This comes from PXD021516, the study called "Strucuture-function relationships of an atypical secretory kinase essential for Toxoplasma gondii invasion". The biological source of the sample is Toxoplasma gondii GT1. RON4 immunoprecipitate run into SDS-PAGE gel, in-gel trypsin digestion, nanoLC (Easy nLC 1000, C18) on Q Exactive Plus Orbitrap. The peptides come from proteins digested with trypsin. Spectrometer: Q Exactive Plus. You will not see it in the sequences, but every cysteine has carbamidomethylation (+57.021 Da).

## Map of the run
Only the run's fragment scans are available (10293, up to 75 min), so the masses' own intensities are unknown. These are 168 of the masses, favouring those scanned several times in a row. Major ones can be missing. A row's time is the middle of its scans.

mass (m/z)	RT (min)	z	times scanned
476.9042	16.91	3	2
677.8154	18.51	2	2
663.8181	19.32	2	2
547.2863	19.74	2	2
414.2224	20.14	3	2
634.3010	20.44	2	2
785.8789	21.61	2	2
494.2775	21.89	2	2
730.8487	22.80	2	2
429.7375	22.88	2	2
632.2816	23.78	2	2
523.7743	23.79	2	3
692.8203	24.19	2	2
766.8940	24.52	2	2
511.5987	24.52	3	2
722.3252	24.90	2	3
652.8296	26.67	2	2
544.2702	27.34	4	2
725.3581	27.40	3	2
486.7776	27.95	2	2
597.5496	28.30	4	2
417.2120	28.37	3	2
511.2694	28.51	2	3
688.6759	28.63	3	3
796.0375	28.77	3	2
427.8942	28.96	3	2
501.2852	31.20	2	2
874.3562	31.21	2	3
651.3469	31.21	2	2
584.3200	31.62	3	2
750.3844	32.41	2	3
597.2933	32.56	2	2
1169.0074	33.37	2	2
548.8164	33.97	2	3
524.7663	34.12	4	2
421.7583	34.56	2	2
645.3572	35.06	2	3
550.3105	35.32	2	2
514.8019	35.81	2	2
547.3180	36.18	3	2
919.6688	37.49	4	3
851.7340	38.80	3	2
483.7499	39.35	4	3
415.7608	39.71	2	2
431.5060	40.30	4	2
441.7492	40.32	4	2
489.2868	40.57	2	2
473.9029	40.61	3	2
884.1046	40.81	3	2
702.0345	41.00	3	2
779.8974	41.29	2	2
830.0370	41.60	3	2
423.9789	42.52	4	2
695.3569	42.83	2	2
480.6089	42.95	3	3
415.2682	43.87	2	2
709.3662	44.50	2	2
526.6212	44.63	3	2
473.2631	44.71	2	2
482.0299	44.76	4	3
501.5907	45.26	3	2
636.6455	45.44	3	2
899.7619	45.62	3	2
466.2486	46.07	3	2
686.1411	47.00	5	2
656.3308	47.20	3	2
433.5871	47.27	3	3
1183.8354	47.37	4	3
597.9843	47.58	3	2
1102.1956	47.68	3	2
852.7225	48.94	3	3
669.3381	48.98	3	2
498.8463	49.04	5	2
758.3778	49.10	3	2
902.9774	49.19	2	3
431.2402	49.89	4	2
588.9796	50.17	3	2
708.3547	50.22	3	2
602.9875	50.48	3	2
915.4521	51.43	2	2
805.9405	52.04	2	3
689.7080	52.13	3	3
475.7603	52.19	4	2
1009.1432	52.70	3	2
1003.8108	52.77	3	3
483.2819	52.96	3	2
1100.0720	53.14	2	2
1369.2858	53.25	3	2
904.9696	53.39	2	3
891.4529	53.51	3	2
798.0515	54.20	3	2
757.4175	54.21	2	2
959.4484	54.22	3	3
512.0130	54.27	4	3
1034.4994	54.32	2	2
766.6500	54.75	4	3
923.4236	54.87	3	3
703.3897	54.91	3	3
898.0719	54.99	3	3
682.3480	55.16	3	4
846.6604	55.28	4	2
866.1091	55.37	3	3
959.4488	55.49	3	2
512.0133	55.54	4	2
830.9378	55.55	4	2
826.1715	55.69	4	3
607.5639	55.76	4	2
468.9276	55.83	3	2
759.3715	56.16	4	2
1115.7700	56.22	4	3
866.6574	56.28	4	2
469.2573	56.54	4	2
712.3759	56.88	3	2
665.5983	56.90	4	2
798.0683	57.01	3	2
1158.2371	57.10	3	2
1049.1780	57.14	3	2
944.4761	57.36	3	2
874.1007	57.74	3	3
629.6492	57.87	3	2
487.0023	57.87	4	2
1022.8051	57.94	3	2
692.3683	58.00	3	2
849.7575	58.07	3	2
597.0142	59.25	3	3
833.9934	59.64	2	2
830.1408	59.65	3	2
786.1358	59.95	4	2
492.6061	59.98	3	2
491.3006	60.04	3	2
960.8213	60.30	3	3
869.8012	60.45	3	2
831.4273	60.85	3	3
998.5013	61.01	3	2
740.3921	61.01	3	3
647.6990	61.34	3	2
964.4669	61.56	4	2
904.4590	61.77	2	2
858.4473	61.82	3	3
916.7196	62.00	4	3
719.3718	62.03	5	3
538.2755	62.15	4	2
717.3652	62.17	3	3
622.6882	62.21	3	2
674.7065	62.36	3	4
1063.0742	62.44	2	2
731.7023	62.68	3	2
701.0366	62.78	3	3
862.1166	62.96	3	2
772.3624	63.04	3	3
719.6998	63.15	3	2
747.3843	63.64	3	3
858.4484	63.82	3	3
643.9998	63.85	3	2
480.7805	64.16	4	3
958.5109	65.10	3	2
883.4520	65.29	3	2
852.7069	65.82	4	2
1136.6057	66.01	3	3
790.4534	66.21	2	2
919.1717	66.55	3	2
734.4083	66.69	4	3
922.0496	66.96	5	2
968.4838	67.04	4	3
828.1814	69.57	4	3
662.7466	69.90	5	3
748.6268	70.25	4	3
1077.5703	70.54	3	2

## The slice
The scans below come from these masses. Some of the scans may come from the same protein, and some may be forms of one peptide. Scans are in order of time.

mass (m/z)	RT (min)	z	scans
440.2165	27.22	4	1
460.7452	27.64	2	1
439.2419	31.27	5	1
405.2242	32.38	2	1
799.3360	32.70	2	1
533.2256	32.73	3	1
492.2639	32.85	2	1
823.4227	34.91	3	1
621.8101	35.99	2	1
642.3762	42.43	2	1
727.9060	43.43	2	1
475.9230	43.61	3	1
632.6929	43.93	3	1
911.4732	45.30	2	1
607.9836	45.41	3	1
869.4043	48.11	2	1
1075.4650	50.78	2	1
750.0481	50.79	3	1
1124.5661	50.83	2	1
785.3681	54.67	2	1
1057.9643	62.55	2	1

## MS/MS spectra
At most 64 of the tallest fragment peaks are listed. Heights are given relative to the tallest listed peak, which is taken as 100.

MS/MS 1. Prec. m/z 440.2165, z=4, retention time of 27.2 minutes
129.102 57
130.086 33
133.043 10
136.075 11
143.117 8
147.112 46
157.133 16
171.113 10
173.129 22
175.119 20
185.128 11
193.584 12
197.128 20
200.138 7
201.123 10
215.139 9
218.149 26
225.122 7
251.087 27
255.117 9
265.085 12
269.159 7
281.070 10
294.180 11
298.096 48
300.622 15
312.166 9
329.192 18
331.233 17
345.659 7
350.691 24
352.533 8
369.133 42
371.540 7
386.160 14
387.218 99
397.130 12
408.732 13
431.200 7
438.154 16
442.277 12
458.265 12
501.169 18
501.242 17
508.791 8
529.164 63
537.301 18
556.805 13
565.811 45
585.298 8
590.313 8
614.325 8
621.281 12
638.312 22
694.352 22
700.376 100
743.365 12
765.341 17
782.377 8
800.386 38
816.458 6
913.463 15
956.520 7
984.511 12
Ion assignments: 147.11 y1, 218.15 y2, 331.23 y3, 816.46 y7, 408.73 y7^2+, 458.27 y8^2+, 508.79 y9^2+, 537.30 y10^2+, 565.81 y11^2+, 298.10 b2, 369.13 b3, 529.16 b4, 265.09 b4^2+, 129.10 y1-H2O, 130.09 y1-NH3, 200.14 y2-H2O, 201.12 y2-NH3, 556.81 y11-H2O^2+, 133.04 a1, 501.17 a4, 157.13 int IA-CO, 185.13 int IA
Putative IDs:
- CHACVGGTVVRDDIAK	very strong

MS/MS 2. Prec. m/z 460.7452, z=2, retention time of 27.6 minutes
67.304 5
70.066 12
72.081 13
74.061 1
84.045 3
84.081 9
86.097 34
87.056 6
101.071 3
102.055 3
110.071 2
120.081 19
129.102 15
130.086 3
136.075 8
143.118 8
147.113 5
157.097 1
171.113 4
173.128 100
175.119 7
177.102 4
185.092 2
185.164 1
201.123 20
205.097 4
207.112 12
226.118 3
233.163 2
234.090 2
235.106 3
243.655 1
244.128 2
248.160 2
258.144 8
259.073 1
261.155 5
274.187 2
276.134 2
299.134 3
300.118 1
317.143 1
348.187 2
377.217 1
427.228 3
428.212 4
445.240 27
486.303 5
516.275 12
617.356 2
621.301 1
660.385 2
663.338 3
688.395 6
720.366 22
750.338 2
Ion assignments: 147.11 y1, 261.16 y2, 348.19 y3, 445.24 y4, 516.28 y5, 663.34 y6, 720.37 y7, 201.12 b2, 258.14 b3, 129.10 y1-H2O, 130.09 y1-NH3, 244.13 y2-NH3, 427.23 y4-H2O, 428.21 y4-NH3, 173.13 a2, 143.12 int LG-CO, 157.10 int PS-CO, 171.11 int LG, 177.10 int GF-CO, 185.09 int PS, 205.10 int GF, 276.13 int GFA, 299.13 int PSN, 70.07 immonium P, 84.08 immonium K-NH3, 86.10 immonium L/I, 87.06 immonium N, 120.08 immonium F
Putative IDs:
- SLGFAPSNK	very strong

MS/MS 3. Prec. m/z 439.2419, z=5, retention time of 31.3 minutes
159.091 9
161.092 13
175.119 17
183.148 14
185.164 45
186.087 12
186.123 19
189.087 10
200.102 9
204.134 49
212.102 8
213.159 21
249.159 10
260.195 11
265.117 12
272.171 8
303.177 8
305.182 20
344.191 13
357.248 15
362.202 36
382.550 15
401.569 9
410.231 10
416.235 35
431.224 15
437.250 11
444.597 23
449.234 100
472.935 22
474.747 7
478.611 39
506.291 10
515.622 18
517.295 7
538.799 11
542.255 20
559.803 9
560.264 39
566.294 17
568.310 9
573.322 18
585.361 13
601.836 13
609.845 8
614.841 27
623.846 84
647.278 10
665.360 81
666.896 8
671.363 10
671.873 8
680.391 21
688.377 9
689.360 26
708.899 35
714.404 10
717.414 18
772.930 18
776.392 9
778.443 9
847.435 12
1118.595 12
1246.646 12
Ion assignments: 204.13 y2, 305.18 y3, 362.20 y4, 449.23 y5, 776.39 y8, 573.32 b10^2+, 382.55 b10^3+, 623.85 b11^2+, 416.24 b11^3+, 680.39 b12^2+, 708.90 b13^2+, 472.94 b13^3+, 772.93 b14^2+, 515.62 b14^3+, 186.12 y2-H2O, 344.19 y4-H2O, 431.22 y5-H2O, 560.26 y6-NH3, 614.84 b11-H2O^2+, 671.87 b12-NH3^2+, 186.09 int GQ, 200.10 int QA
Putative IDs:
- GIKPILDRHDTIGQAQSGTGK	strong

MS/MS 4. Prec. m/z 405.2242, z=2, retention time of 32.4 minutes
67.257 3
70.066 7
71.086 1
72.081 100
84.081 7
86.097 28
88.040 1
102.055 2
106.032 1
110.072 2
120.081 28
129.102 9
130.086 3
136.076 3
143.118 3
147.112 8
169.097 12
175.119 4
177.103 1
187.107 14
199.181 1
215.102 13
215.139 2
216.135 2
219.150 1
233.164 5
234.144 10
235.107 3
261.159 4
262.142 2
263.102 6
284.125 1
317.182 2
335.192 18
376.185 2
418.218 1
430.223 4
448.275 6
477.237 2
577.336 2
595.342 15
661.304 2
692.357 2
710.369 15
Ion assignments: 147.11 y1, 234.14 y2, 335.19 y3, 448.28 y4, 595.34 y5, 710.37 y6, 215.10 b2, 129.10 y1-H2O, 130.09 y1-NH3, 216.14 y2-H2O, 317.18 y3-H2O, 577.34 y5-H2O, 692.36 y6-H2O, 187.11 a2, 215.14 int LT, 233.16 int FL-CO, 235.11 int DF-CO, 261.16 int FL, 263.10 int DF, 376.19 int DFL, 477.24 int DFLT, 72.08 immonium V, 84.08 immonium K-NH3, 86.10 immonium L/I, 88.04 immonium D, 120.08 immonium F
Putative IDs:
- VDFLTSK	very strong

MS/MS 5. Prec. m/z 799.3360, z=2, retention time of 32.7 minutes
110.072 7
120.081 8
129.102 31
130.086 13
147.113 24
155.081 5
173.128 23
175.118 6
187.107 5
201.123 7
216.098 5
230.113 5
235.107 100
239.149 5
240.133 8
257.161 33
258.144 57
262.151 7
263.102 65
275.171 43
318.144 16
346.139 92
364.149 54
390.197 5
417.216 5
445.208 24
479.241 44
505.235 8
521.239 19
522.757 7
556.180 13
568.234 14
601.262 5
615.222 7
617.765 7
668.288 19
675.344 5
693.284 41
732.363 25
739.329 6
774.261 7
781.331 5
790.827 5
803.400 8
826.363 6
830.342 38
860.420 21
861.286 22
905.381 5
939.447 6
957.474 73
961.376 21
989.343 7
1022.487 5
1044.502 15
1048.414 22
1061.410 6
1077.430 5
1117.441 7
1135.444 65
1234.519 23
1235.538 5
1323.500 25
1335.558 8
Ion assignments: 147.11 y1, 275.17 y2, 390.20 y3, 521.24 y4, 693.28 y6, 830.34 y7, 961.38 y8, 1048.41 y9, 1135.44 y10, 568.23 y10^2+, 1234.52 y11, 617.77 y11^2+, 1335.56 y12, 668.29 y12^2+, 263.10 b2, 364.15 b3, 905.38 b8, 1077.43 b10, 1323.50 b12, 129.10 y1-H2O, 130.09 y1-NH3, 257.16 y2-H2O, 258.14 y2-NH3, 1117.44 y10-H2O, 346.14 b3-H2O, 445.21 b4-H2O, 235.11 a2, 790.83 p-NH3^2+, 173.13 int TV-CO, 187.11 int VS, 201.12 int TV, 110.07 immonium H, 120.08 immonium F
Putative IDs:
- DFTVSSMHGDMDQK	very strong

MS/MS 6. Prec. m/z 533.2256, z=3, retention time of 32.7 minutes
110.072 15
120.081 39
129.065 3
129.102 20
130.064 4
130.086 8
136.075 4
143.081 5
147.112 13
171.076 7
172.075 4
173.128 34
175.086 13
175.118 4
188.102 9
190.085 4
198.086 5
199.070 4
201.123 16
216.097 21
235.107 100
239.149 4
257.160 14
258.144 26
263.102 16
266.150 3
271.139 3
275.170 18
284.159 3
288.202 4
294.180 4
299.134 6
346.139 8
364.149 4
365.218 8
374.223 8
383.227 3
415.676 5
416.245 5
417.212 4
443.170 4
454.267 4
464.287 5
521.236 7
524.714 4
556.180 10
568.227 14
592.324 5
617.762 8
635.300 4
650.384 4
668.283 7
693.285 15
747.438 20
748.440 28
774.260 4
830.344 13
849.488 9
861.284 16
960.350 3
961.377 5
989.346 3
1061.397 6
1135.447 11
The same neutral mass as scan 5, in a different charge state and at about the same time. The peaks in common include that scan's y4, y6, y7, y8, y10, y10^2+, y11^2+ and y12^2+.
Ion assignments: 147.11 y1, 275.17 y2, 521.24 y4, 693.29 y6, 830.34 y7, 415.68 y7^2+, 961.38 y8, 524.71 y9^2+, 1135.45 y10, 568.23 y10^2+, 617.76 y11^2+, 668.28 y12^2+, 263.10 b2, 364.15 b3, 129.10 y1-H2O, 130.09 y1-NH3, 257.16 y2-H2O, 258.14 y2-NH3, 346.14 b3-H2O, 235.11 a2, 173.13 int TV-CO, 201.12 int TV, 443.17 int SSMH, 110.07 immonium H, 120.08 immonium F
Putative IDs:
- DFTVSSMHGDMDQK	very strong

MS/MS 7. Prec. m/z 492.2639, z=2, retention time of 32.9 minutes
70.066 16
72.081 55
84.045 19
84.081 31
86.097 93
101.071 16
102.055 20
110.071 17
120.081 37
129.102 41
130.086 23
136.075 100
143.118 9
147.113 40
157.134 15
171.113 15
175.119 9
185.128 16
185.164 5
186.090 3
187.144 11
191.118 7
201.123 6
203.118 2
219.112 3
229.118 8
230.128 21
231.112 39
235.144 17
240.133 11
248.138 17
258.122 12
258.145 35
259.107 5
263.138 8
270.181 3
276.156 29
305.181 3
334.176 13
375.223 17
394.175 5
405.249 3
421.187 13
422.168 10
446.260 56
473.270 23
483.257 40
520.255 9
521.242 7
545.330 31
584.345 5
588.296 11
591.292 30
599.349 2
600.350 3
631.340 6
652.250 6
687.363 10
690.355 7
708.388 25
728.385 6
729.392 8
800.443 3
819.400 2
Ion assignments: 147.11 y1, 276.16 y2, 375.22 y3, 446.26 y4, 545.33 y5, 708.39 y6, 129.10 y1-H2O, 130.09 y1-NH3, 258.15 y2-H2O, 258.12 b2-H2O, 259.11 b2-NH3, 421.19 b3-H2O, 422.17 b3-NH3, 520.26 b4-H2O, 521.24 b4-NH3, 591.29 b5-H2O, 690.36 b6-H2O, 819.40 b7-H2O, 101.07 a1, 248.14 a2, 483.26 p-H2O^2+, 143.12 int VA-CO, 171.11 int VA, 201.12 int VE-CO, 229.12 int VE, 235.14 int YV-CO, 263.14 int YV, 270.18 int VAV, 334.18 int YVA, 72.08 immonium V, 84.05 immonium E-H2O, 84.08 immonium K-NH3, 102.06 immonium E, 120.08 immonium F, 136.08 immonium Y
Putative IDs:
- QFYVAVEK	very strong
Likely interfering peptide: LAIVDPATGK, charge 2, m/z 492.79; its peaks: 185.13 b2, 305.18 y3, 473.27 y5, 588.30 y6, 687.36 y7

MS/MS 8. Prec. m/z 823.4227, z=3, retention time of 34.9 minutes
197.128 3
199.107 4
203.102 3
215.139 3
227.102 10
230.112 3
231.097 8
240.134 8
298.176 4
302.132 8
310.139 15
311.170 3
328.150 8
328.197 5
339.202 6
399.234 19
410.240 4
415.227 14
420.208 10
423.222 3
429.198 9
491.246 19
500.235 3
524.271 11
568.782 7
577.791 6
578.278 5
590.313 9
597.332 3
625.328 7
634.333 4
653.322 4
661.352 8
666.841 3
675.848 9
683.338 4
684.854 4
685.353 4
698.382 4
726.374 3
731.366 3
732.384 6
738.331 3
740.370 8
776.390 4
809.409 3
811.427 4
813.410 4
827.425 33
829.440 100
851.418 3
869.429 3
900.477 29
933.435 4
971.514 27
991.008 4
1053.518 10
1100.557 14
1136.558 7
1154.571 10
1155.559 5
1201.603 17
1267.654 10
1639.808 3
Ion assignments: 420.21 y4, 491.25 y5, 590.31 y6, 661.35 y7, 732.38 y8, 829.44 y9, 415.23 y9^2+, 900.48 y10, 971.51 y11, 1100.56 y12, 1201.60 y13, 328.20 b4, 399.23 b5, 597.33 b7, 698.38 b8, 827.43 b9, 1053.52 b11, 1154.57 b12, 577.79 b12^2+, 1267.65 b13, 634.33 b13^2+, 684.85 b14^2+, 1639.81 b17, 811.43 y9-H2O, 240.13 b3-NH3, 311.17 b4-NH3, 809.41 b9-H2O, 1136.56 b12-H2O, 568.78 b12-H2O^2+, 625.33 b13-H2O^2+, 675.85 b14-H2O^2+, 740.37 b15-H2O^2+, 197.13 int TL-H2O, 199.11 int PT, 203.10 int TT, 215.14 int TL, 227.10 int EP, 231.10 int TE, 302.13 int TEA, 310.14 int TEP-H2O, 328.15 int TEP, 339.20 int PAAV, 410.24 int PAAVA, 429.20 int PTTE, 685.35 b14^2+ M+1
Putative IDs:
- KAGAAPTTEPETLTEAAPAAVAGSEK	very strong

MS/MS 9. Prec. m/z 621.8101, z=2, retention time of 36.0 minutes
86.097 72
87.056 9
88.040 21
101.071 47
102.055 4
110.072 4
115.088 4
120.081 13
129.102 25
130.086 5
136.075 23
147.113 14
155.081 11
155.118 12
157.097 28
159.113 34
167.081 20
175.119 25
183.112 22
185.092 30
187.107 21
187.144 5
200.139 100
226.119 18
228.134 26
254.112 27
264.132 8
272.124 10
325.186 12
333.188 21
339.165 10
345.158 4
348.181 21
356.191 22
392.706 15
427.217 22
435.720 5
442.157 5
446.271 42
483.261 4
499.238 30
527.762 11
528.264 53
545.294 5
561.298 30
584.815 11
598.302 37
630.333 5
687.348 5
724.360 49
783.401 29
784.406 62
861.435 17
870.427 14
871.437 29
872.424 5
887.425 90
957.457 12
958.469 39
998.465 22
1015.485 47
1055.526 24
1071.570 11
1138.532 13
Ion assignments: 175.12 y1, 333.19 y3, 446.27 y4, 561.30 y5, 724.36 y6, 887.43 y7, 1015.49 y8, 228.13 b2, 356.19 b3, 998.47 y8-NH3, 499.24 y8-H2O^2+, 339.17 b3-NH3, 87.06 a1, 200.14 a2, 442.16 int YYD, 86.10 immonium L/I, 88.04 immonium D, 101.07 immonium Q, 136.08 immonium Y
Putative IDs:
- NLQYYDISAR	very strong

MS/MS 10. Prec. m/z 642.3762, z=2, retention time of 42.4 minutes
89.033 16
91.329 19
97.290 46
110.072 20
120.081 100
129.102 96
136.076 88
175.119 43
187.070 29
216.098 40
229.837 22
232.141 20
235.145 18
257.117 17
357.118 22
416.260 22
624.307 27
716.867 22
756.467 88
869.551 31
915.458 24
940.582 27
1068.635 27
Ion assignments: 175.12 y1, 416.26 y3, 756.47 y6, 869.55 y7, 940.58 y8, 1068.64 y9, 216.10 b2
Putative IDs:
- SQQALLQVLQR	very strong

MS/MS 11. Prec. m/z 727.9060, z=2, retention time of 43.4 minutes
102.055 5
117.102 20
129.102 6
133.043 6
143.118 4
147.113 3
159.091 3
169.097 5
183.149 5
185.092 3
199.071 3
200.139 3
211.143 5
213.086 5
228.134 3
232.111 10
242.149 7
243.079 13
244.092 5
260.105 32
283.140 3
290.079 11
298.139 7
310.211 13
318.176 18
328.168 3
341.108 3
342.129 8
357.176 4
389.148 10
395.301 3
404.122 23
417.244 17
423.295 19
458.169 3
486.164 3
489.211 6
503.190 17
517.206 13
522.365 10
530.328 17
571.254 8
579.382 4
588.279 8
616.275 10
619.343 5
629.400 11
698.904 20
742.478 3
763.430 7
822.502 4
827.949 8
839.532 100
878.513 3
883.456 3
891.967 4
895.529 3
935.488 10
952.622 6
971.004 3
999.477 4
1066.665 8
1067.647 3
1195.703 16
Ion assignments: 147.11 y1, 318.18 y3, 417.24 y4, 530.33 y5, 629.40 y6, 742.48 y7, 839.53 y8, 952.62 y9, 1066.67 y10, 1195.70 y11, 260.11 b2, 389.15 b3, 503.19 b4, 616.28 b5, 129.10 y1-H2O, 822.50 y8-NH3, 486.16 b4-NH3, 232.11 a2, 588.28 a5, 183.15 int IP-CO, 200.14 int NI-CO, 211.14 int IP, 228.13 int NI, 244.09 int EN, 290.08 int CE, 310.21 int PIV, 357.18 int ENI, 404.12 int CEN, 423.30 int IPIV, 517.21 int CENI, 522.37 int PIVLV, 579.38 int PIVLVG, 102.06 immonium E, 133.04 immonium C(cam)
Putative IDs:
- VCENIPIVLVGNK	very strong

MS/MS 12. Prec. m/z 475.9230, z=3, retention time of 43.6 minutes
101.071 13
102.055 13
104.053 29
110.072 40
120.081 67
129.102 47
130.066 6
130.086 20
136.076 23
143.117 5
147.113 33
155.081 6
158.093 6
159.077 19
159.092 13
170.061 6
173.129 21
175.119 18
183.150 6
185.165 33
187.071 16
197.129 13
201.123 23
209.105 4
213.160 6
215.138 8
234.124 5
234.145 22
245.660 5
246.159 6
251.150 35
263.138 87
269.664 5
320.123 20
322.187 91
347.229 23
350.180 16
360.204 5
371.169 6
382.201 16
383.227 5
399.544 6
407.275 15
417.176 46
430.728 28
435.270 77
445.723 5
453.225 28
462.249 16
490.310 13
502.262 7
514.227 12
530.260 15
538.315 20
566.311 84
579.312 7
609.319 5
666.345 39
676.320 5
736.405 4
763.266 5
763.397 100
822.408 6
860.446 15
Ion assignments: 147.11 y1, 234.15 y2, 347.23 y3, 609.32 y5, 666.35 y6, 763.40 y7, 382.20 y7^2+, 860.45 y8, 430.73 y8^2+, 251.15 b2, 322.19 b3, 435.27 b4, 566.31 b5, 129.10 y1-H2O, 130.09 y1-NH3, 407.28 a4, 538.32 a5, 155.08 int PG, 173.13 int IS-CO, 201.12 int IS, 209.11 int HA, 320.12 int GFD, 417.18 int PGFD, 453.23 int HALM, 514.23 int PPGFD, 530.26 int PGFDI, 104.05 immonium M, 110.07 immonium H, 120.08 immonium F
Putative IDs:
- LHALMPPGFDISK	very strong

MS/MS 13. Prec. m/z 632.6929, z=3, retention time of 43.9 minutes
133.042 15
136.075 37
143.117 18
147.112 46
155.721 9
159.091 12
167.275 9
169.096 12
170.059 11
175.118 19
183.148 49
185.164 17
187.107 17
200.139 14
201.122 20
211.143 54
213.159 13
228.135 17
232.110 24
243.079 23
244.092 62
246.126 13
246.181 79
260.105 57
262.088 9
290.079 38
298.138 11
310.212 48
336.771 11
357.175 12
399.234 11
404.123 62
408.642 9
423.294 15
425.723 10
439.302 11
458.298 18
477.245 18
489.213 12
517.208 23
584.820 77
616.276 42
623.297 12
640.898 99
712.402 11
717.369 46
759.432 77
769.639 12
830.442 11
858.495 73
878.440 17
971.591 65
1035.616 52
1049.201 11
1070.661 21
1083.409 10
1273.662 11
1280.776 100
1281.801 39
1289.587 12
Relative to scan 11, the neutral mass is about 441.26 Da heavier. Recurring here: that scan's b2, b5 and y1. Moved by the same mass: that scan's y3 to 759.43 (y7 here), y4 to 858.50 (y8 here), y5 to 971.59 (y9 here), y6 to 1070.66 (y10 here), y8 to 1280.78 (y12 here).
Ion assignments: 147.11 y1, 246.18 y2, 759.43 y7, 858.50 y8, 971.59 y9, 1070.66 y10, 1280.78 y12, 640.90 y12^2+, 260.11 b2, 616.28 b5, 232.11 a2, 310.21 int PIV, 357.18 int ENI, 399.23 int VGNK, 404.12 int CEN, 423.29 int IPIV, 517.21 int CENI, 133.04 immonium C(cam)
Putative IDs:
- VCENIPIVLVGNKVDVK	very strong

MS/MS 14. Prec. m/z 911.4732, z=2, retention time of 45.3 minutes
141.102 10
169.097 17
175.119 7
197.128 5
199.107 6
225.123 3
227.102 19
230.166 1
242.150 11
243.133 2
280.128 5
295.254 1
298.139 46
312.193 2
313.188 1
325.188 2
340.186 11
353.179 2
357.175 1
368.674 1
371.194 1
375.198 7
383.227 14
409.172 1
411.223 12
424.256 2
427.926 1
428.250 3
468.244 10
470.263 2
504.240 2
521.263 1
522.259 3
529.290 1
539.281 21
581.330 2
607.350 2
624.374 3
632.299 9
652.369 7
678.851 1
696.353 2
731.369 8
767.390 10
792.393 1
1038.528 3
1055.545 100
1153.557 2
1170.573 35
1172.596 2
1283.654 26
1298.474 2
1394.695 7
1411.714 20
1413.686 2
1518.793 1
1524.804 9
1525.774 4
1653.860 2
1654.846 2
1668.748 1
Ion assignments: 175.12 y1, 375.20 y3, 504.24 y4, 632.30 y5, 731.37 y6, 1055.55 y9, 1170.57 y10, 1283.65 y11, 1411.71 y12, 1524.80 y13, 169.10 b2, 298.14 b3, 411.22 b4, 539.28 b5, 652.37 b6, 767.39 b7, 1038.53 y9-NH3, 1153.56 y10-NH3, 1394.70 y12-NH3, 280.13 b3-H2O, 522.26 b5-NH3, 141.10 a2, 383.23 a4, 624.37 a6, 199.11 int PE-CO, 225.12 int EI-H2O, 227.10 int PE, 242.15 int IQ, 243.13 int EI, 325.19 int PNL, 340.19 int PEI, 353.18 int EIQ-H2O, 357.18 int QID, 371.19 int EIQ, 424.26 int PNLV, 468.24 int PEIQ, 470.26 int IQID, 581.33 int PEIQI, 696.35 int PEIQID
Putative IDs:
- APEIQIDPNLVQEAER	very strong

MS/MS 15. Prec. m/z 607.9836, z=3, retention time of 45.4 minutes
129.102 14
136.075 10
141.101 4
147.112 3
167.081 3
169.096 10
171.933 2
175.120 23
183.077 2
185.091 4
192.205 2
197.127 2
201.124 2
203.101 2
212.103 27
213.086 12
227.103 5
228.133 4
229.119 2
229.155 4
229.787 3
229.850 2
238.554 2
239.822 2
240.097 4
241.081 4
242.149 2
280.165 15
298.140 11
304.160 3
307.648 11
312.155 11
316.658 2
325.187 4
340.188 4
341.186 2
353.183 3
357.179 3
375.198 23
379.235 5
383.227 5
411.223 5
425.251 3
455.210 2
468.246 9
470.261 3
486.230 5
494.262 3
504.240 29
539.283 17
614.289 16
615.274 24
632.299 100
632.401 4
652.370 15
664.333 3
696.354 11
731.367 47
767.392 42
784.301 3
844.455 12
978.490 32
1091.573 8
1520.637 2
The same neutral mass as scan 14, in a different charge state and at about the same time. The peaks in common include that scan's b5, b6, b7, y1, y3, y4, y5 and y6.
Ion assignments: 175.12 y1, 304.16 y2, 375.20 y3, 504.24 y4, 632.30 y5, 731.37 y6, 844.46 y7, 169.10 b2, 298.14 b3, 411.22 b4, 539.28 b5, 652.37 b6, 767.39 b7, 978.49 b9, 1091.57 b10, 486.23 y4-H2O, 614.29 y5-H2O, 615.27 y5-NH3, 307.65 y5-H2O^2+, 357.18 y6-H2O^2+, 141.10 a2, 383.23 a4, 185.09 int DP-CO, 201.12 int ID-CO, 212.10 int PN, 213.09 int DP, 227.10 int PE, 228.13 int NL, 229.12 int ID, 242.15 int IQ, 325.19 int PNL, 340.19 int PEI, 468.25 int PEIQ, 470.26 int IQID, 696.35 int PEIQID
Putative IDs:
- APEIQIDPNLVQEAER	very strong

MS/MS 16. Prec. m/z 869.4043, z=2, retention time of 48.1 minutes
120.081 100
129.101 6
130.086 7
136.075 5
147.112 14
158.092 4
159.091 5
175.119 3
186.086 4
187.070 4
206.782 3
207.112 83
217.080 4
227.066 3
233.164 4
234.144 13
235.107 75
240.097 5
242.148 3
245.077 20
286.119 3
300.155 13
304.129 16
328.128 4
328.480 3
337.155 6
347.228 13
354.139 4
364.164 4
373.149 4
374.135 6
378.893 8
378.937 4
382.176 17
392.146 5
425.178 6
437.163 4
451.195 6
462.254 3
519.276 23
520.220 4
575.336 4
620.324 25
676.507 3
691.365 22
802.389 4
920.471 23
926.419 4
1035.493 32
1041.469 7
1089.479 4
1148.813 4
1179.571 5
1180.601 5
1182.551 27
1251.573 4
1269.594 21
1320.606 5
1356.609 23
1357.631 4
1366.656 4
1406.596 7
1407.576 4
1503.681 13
Ion assignments: 147.11 y1, 234.14 y2, 347.23 y3, 462.25 y4, 519.28 y5, 620.32 y6, 691.37 y7, 920.47 y9, 1035.49 y10, 1182.55 y11, 1269.59 y12, 1356.61 y13, 1503.68 y14, 235.11 b2, 382.18 b3, 129.10 y1-H2O, 130.09 y1-NH3, 802.39 y8-NH3, 1251.57 y12-H2O, 364.16 b3-H2O, 451.20 b4-H2O, 207.11 a2, 217.08 int DT, 437.16 int SSFD, 120.08 immonium F
Putative IDs:
- SFFSSFDTQATGDLSK	very strong

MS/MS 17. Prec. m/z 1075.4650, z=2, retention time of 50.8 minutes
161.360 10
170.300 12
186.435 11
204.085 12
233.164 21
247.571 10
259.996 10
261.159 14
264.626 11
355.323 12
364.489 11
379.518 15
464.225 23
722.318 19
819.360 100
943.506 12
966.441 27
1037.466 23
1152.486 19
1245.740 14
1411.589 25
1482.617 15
Ion assignments: 464.23 y4, 722.32 y6, 819.36 y7, 966.44 y8, 1037.47 y9, 1152.49 y10, 1411.59 y12, 1482.62 y13, 261.16 b2, 233.16 a2
Putative IDs:
- LFYDEAMQDAFPEEGTMR	very strong

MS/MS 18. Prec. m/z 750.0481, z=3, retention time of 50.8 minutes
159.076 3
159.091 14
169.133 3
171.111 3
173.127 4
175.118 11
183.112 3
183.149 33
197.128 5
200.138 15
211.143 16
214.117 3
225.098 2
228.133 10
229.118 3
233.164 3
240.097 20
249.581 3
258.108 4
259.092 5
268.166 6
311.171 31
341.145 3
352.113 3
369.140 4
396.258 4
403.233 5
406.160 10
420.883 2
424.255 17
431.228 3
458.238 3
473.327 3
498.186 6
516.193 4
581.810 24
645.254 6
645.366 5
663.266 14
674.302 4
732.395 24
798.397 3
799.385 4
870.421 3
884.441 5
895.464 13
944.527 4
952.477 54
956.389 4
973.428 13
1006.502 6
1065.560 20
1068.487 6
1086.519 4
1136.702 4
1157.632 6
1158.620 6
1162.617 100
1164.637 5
Ion assignments: 175.12 y1, 645.37 y5, 732.40 y6, 895.46 y7, 952.48 y8, 1065.56 y9, 1162.62 y10, 581.81 y10^2+, 258.11 b2, 516.19 b4, 663.27 b5, 973.43 b8, 1086.52 b9, 240.10 b2-H2O, 369.14 b3-H2O, 498.19 b4-H2O, 645.25 b5-H2O, 956.39 b8-NH3, 1068.49 b9-H2O, 169.13 int PV-CO, 171.11 int LG, 183.15 int IP-CO, 197.13 int PV, 200.14 int NI-CO, 211.14 int IP, 214.12 int VN, 228.13 int NI, 259.09 int EE, 268.17 int PLG, 311.17 int PVN, 406.16 int EEF, 424.26 int PVNI, 431.23 int PLGY, 458.24 int FPVN
Putative IDs:
- EQEEFPVNIPLGYSTQQLR	very strong

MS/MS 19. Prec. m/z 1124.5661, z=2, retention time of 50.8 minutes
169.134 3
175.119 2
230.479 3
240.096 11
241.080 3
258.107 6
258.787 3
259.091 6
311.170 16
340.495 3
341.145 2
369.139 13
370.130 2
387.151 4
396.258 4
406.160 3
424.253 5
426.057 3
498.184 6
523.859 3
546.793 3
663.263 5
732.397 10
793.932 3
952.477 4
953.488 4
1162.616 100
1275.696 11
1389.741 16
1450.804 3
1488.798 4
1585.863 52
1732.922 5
The same neutral mass as scan 18, at another charge and at about the same time. Shared peaks include that scan's b2, b5, y1, y6, y8 and y10.
Ion assignments: 175.12 y1, 732.40 y6, 952.48 y8, 1162.62 y10, 1275.70 y11, 1389.74 y12, 1488.80 y13, 1585.86 y14, 1732.92 y15, 258.11 b2, 387.15 b3, 663.26 b5, 240.10 b2-H2O, 241.08 b2-NH3, 369.14 b3-H2O, 498.18 b4-H2O, 259.09 int EE, 311.17 int PVN, 406.16 int EEF, 424.25 int PVNI, 953.49 y8 M+1
Putative IDs:
- EQEEFPVNIPLGYSTQQLR	very strong

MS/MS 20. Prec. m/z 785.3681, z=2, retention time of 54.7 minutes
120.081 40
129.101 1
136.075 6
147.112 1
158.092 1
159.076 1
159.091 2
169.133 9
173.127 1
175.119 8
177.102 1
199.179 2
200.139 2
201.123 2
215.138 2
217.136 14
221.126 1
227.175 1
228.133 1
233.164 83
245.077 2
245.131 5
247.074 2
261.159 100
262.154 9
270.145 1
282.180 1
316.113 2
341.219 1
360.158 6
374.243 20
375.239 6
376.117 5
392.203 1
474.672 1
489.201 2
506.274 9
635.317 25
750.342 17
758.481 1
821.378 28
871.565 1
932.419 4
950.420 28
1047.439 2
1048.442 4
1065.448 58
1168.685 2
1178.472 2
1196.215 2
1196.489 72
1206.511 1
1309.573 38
Ion assignments: 175.12 y1, 262.15 y2, 506.27 y4, 635.32 y5, 750.34 y6, 821.38 y7, 950.42 y8, 1065.45 y9, 1196.49 y10, 1309.57 y11, 261.16 b2, 374.24 b3, 158.09 y1-NH3, 932.42 y8-H2O, 1047.44 y9-H2O, 1178.47 y10-H2O, 233.16 a2, 173.13 int LS-CO, 201.12 int LS, 217.14 int IM-CO, 245.08 int DE, 245.13 int IM, 247.07 int MD, 316.11 int DEA, 360.16 int IMD, 376.12 int MDE, 392.20 int FIM, 489.20 int IMDE, 120.08 immonium F
Putative IDs:
- LFIMDEADEMLSR	very strong

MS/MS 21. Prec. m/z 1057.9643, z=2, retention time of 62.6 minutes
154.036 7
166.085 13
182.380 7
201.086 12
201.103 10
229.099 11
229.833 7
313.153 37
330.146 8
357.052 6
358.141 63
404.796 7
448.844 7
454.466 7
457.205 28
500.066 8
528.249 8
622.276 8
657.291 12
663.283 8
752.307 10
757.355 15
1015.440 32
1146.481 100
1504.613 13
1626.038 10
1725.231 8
Ion assignments: 166.09 y1, 313.15 y2, 757.36 b6, 1015.44 b8, 1146.48 b9, 622.28 b10^2+, 752.31 b12^2+, 201.09 int AE, 201.10 int MP-CO, 229.10 int MP, 358.14 int EMP, 457.21 int PMEV
Putative IDs:
- HYNTQIEEMPMEVAEFF	strong

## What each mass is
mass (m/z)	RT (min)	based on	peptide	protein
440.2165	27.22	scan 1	CHACVGGTVVRDDIAK	RNA helicase (A0A125YLG0)
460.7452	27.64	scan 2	SLGFAPSNK	Putative myosin light chain 2 (A0A125YSU4)
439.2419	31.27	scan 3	GIKPILDRHDTIGQAQSGTGK	RNA helicase (A0A125YLG0)
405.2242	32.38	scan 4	VDFLTSK	RNA helicase (A0A125YLG0)
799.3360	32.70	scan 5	DFTVSSMHGDMDQK	RNA helicase (A0A125YLG0)
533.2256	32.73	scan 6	DFTVSSMHGDMDQK	RNA helicase (A0A125YLG0)
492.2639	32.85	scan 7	QFYVAVEK	RNA helicase (A0A125YLG0)
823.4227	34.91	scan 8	KAGAAPTTEPETLTEAAPAAVAGSEK	Putative myosin light chain 2 (A0A125YSU4)
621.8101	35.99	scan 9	NLQYYDISAR	GTP-binding nuclear protein (S7V0L0)
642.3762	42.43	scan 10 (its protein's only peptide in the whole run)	SQQALLQVLQR	Transmembrane protein (S7UP79) (rests on one peptide)
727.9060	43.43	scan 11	VCENIPIVLVGNK	GTP-binding nuclear protein (S7V0L0)
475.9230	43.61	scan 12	LHALMPPGFDISK	Putative myosin light chain 2 (A0A125YSU4)
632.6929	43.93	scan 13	VCENIPIVLVGNKVDVK	GTP-binding nuclear protein (S7V0L0)
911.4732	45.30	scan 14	APEIQIDPNLVQEAER	GTP-binding nuclear protein (S7V0L0)
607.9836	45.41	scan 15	APEIQIDPNLVQEAER	GTP-binding nuclear protein (S7V0L0)
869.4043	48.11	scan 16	SFFSSFDTQATGDLSK	Putative myosin light chain 2 (A0A125YSU4)
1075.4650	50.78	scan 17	LFYDEAMQDAFPEEGTMR	Putative myosin light chain 2 (A0A125YSU4)
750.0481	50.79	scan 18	EQEEFPVNIPLGYSTQQLR	Putative myosin light chain 2 (A0A125YSU4)
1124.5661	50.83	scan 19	EQEEFPVNIPLGYSTQQLR	Putative myosin light chain 2 (A0A125YSU4)
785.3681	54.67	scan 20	LFIMDEADEMLSR	RNA helicase (A0A125YLG0)
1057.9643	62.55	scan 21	HYNTQIEEMPMEVAEFF	RNA helicase (A0A125YLG0)

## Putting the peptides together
- Scans 1, 3, 4, 5, 6, 7, 20 and 21: 7 peptides of RNA helicase (TGGT1_250770, A0A125YLG0). These scans cover residues 69-89, 138-153, 184-196, 254-261, 291-297, 302-315 and 396-412 of its 412 residues.
- Scans 2, 8, 12, 16, 17, 18 and 19: 6 peptides of Putative myosin light chain 2 (TGGT1_297470, A0A125YSU4). These scans cover residues 126-144, 162-179, 189-201, 211-236, 263-271 and 304-319 of its 367 residues.
- Scans 9, 11, 13, 14 and 15: 4 peptides of GTP-binding nuclear protein (TGGT1_248340, S7V0L0). These scans cover residues 125-141, 157-166 and 197-212 of its 229 residues.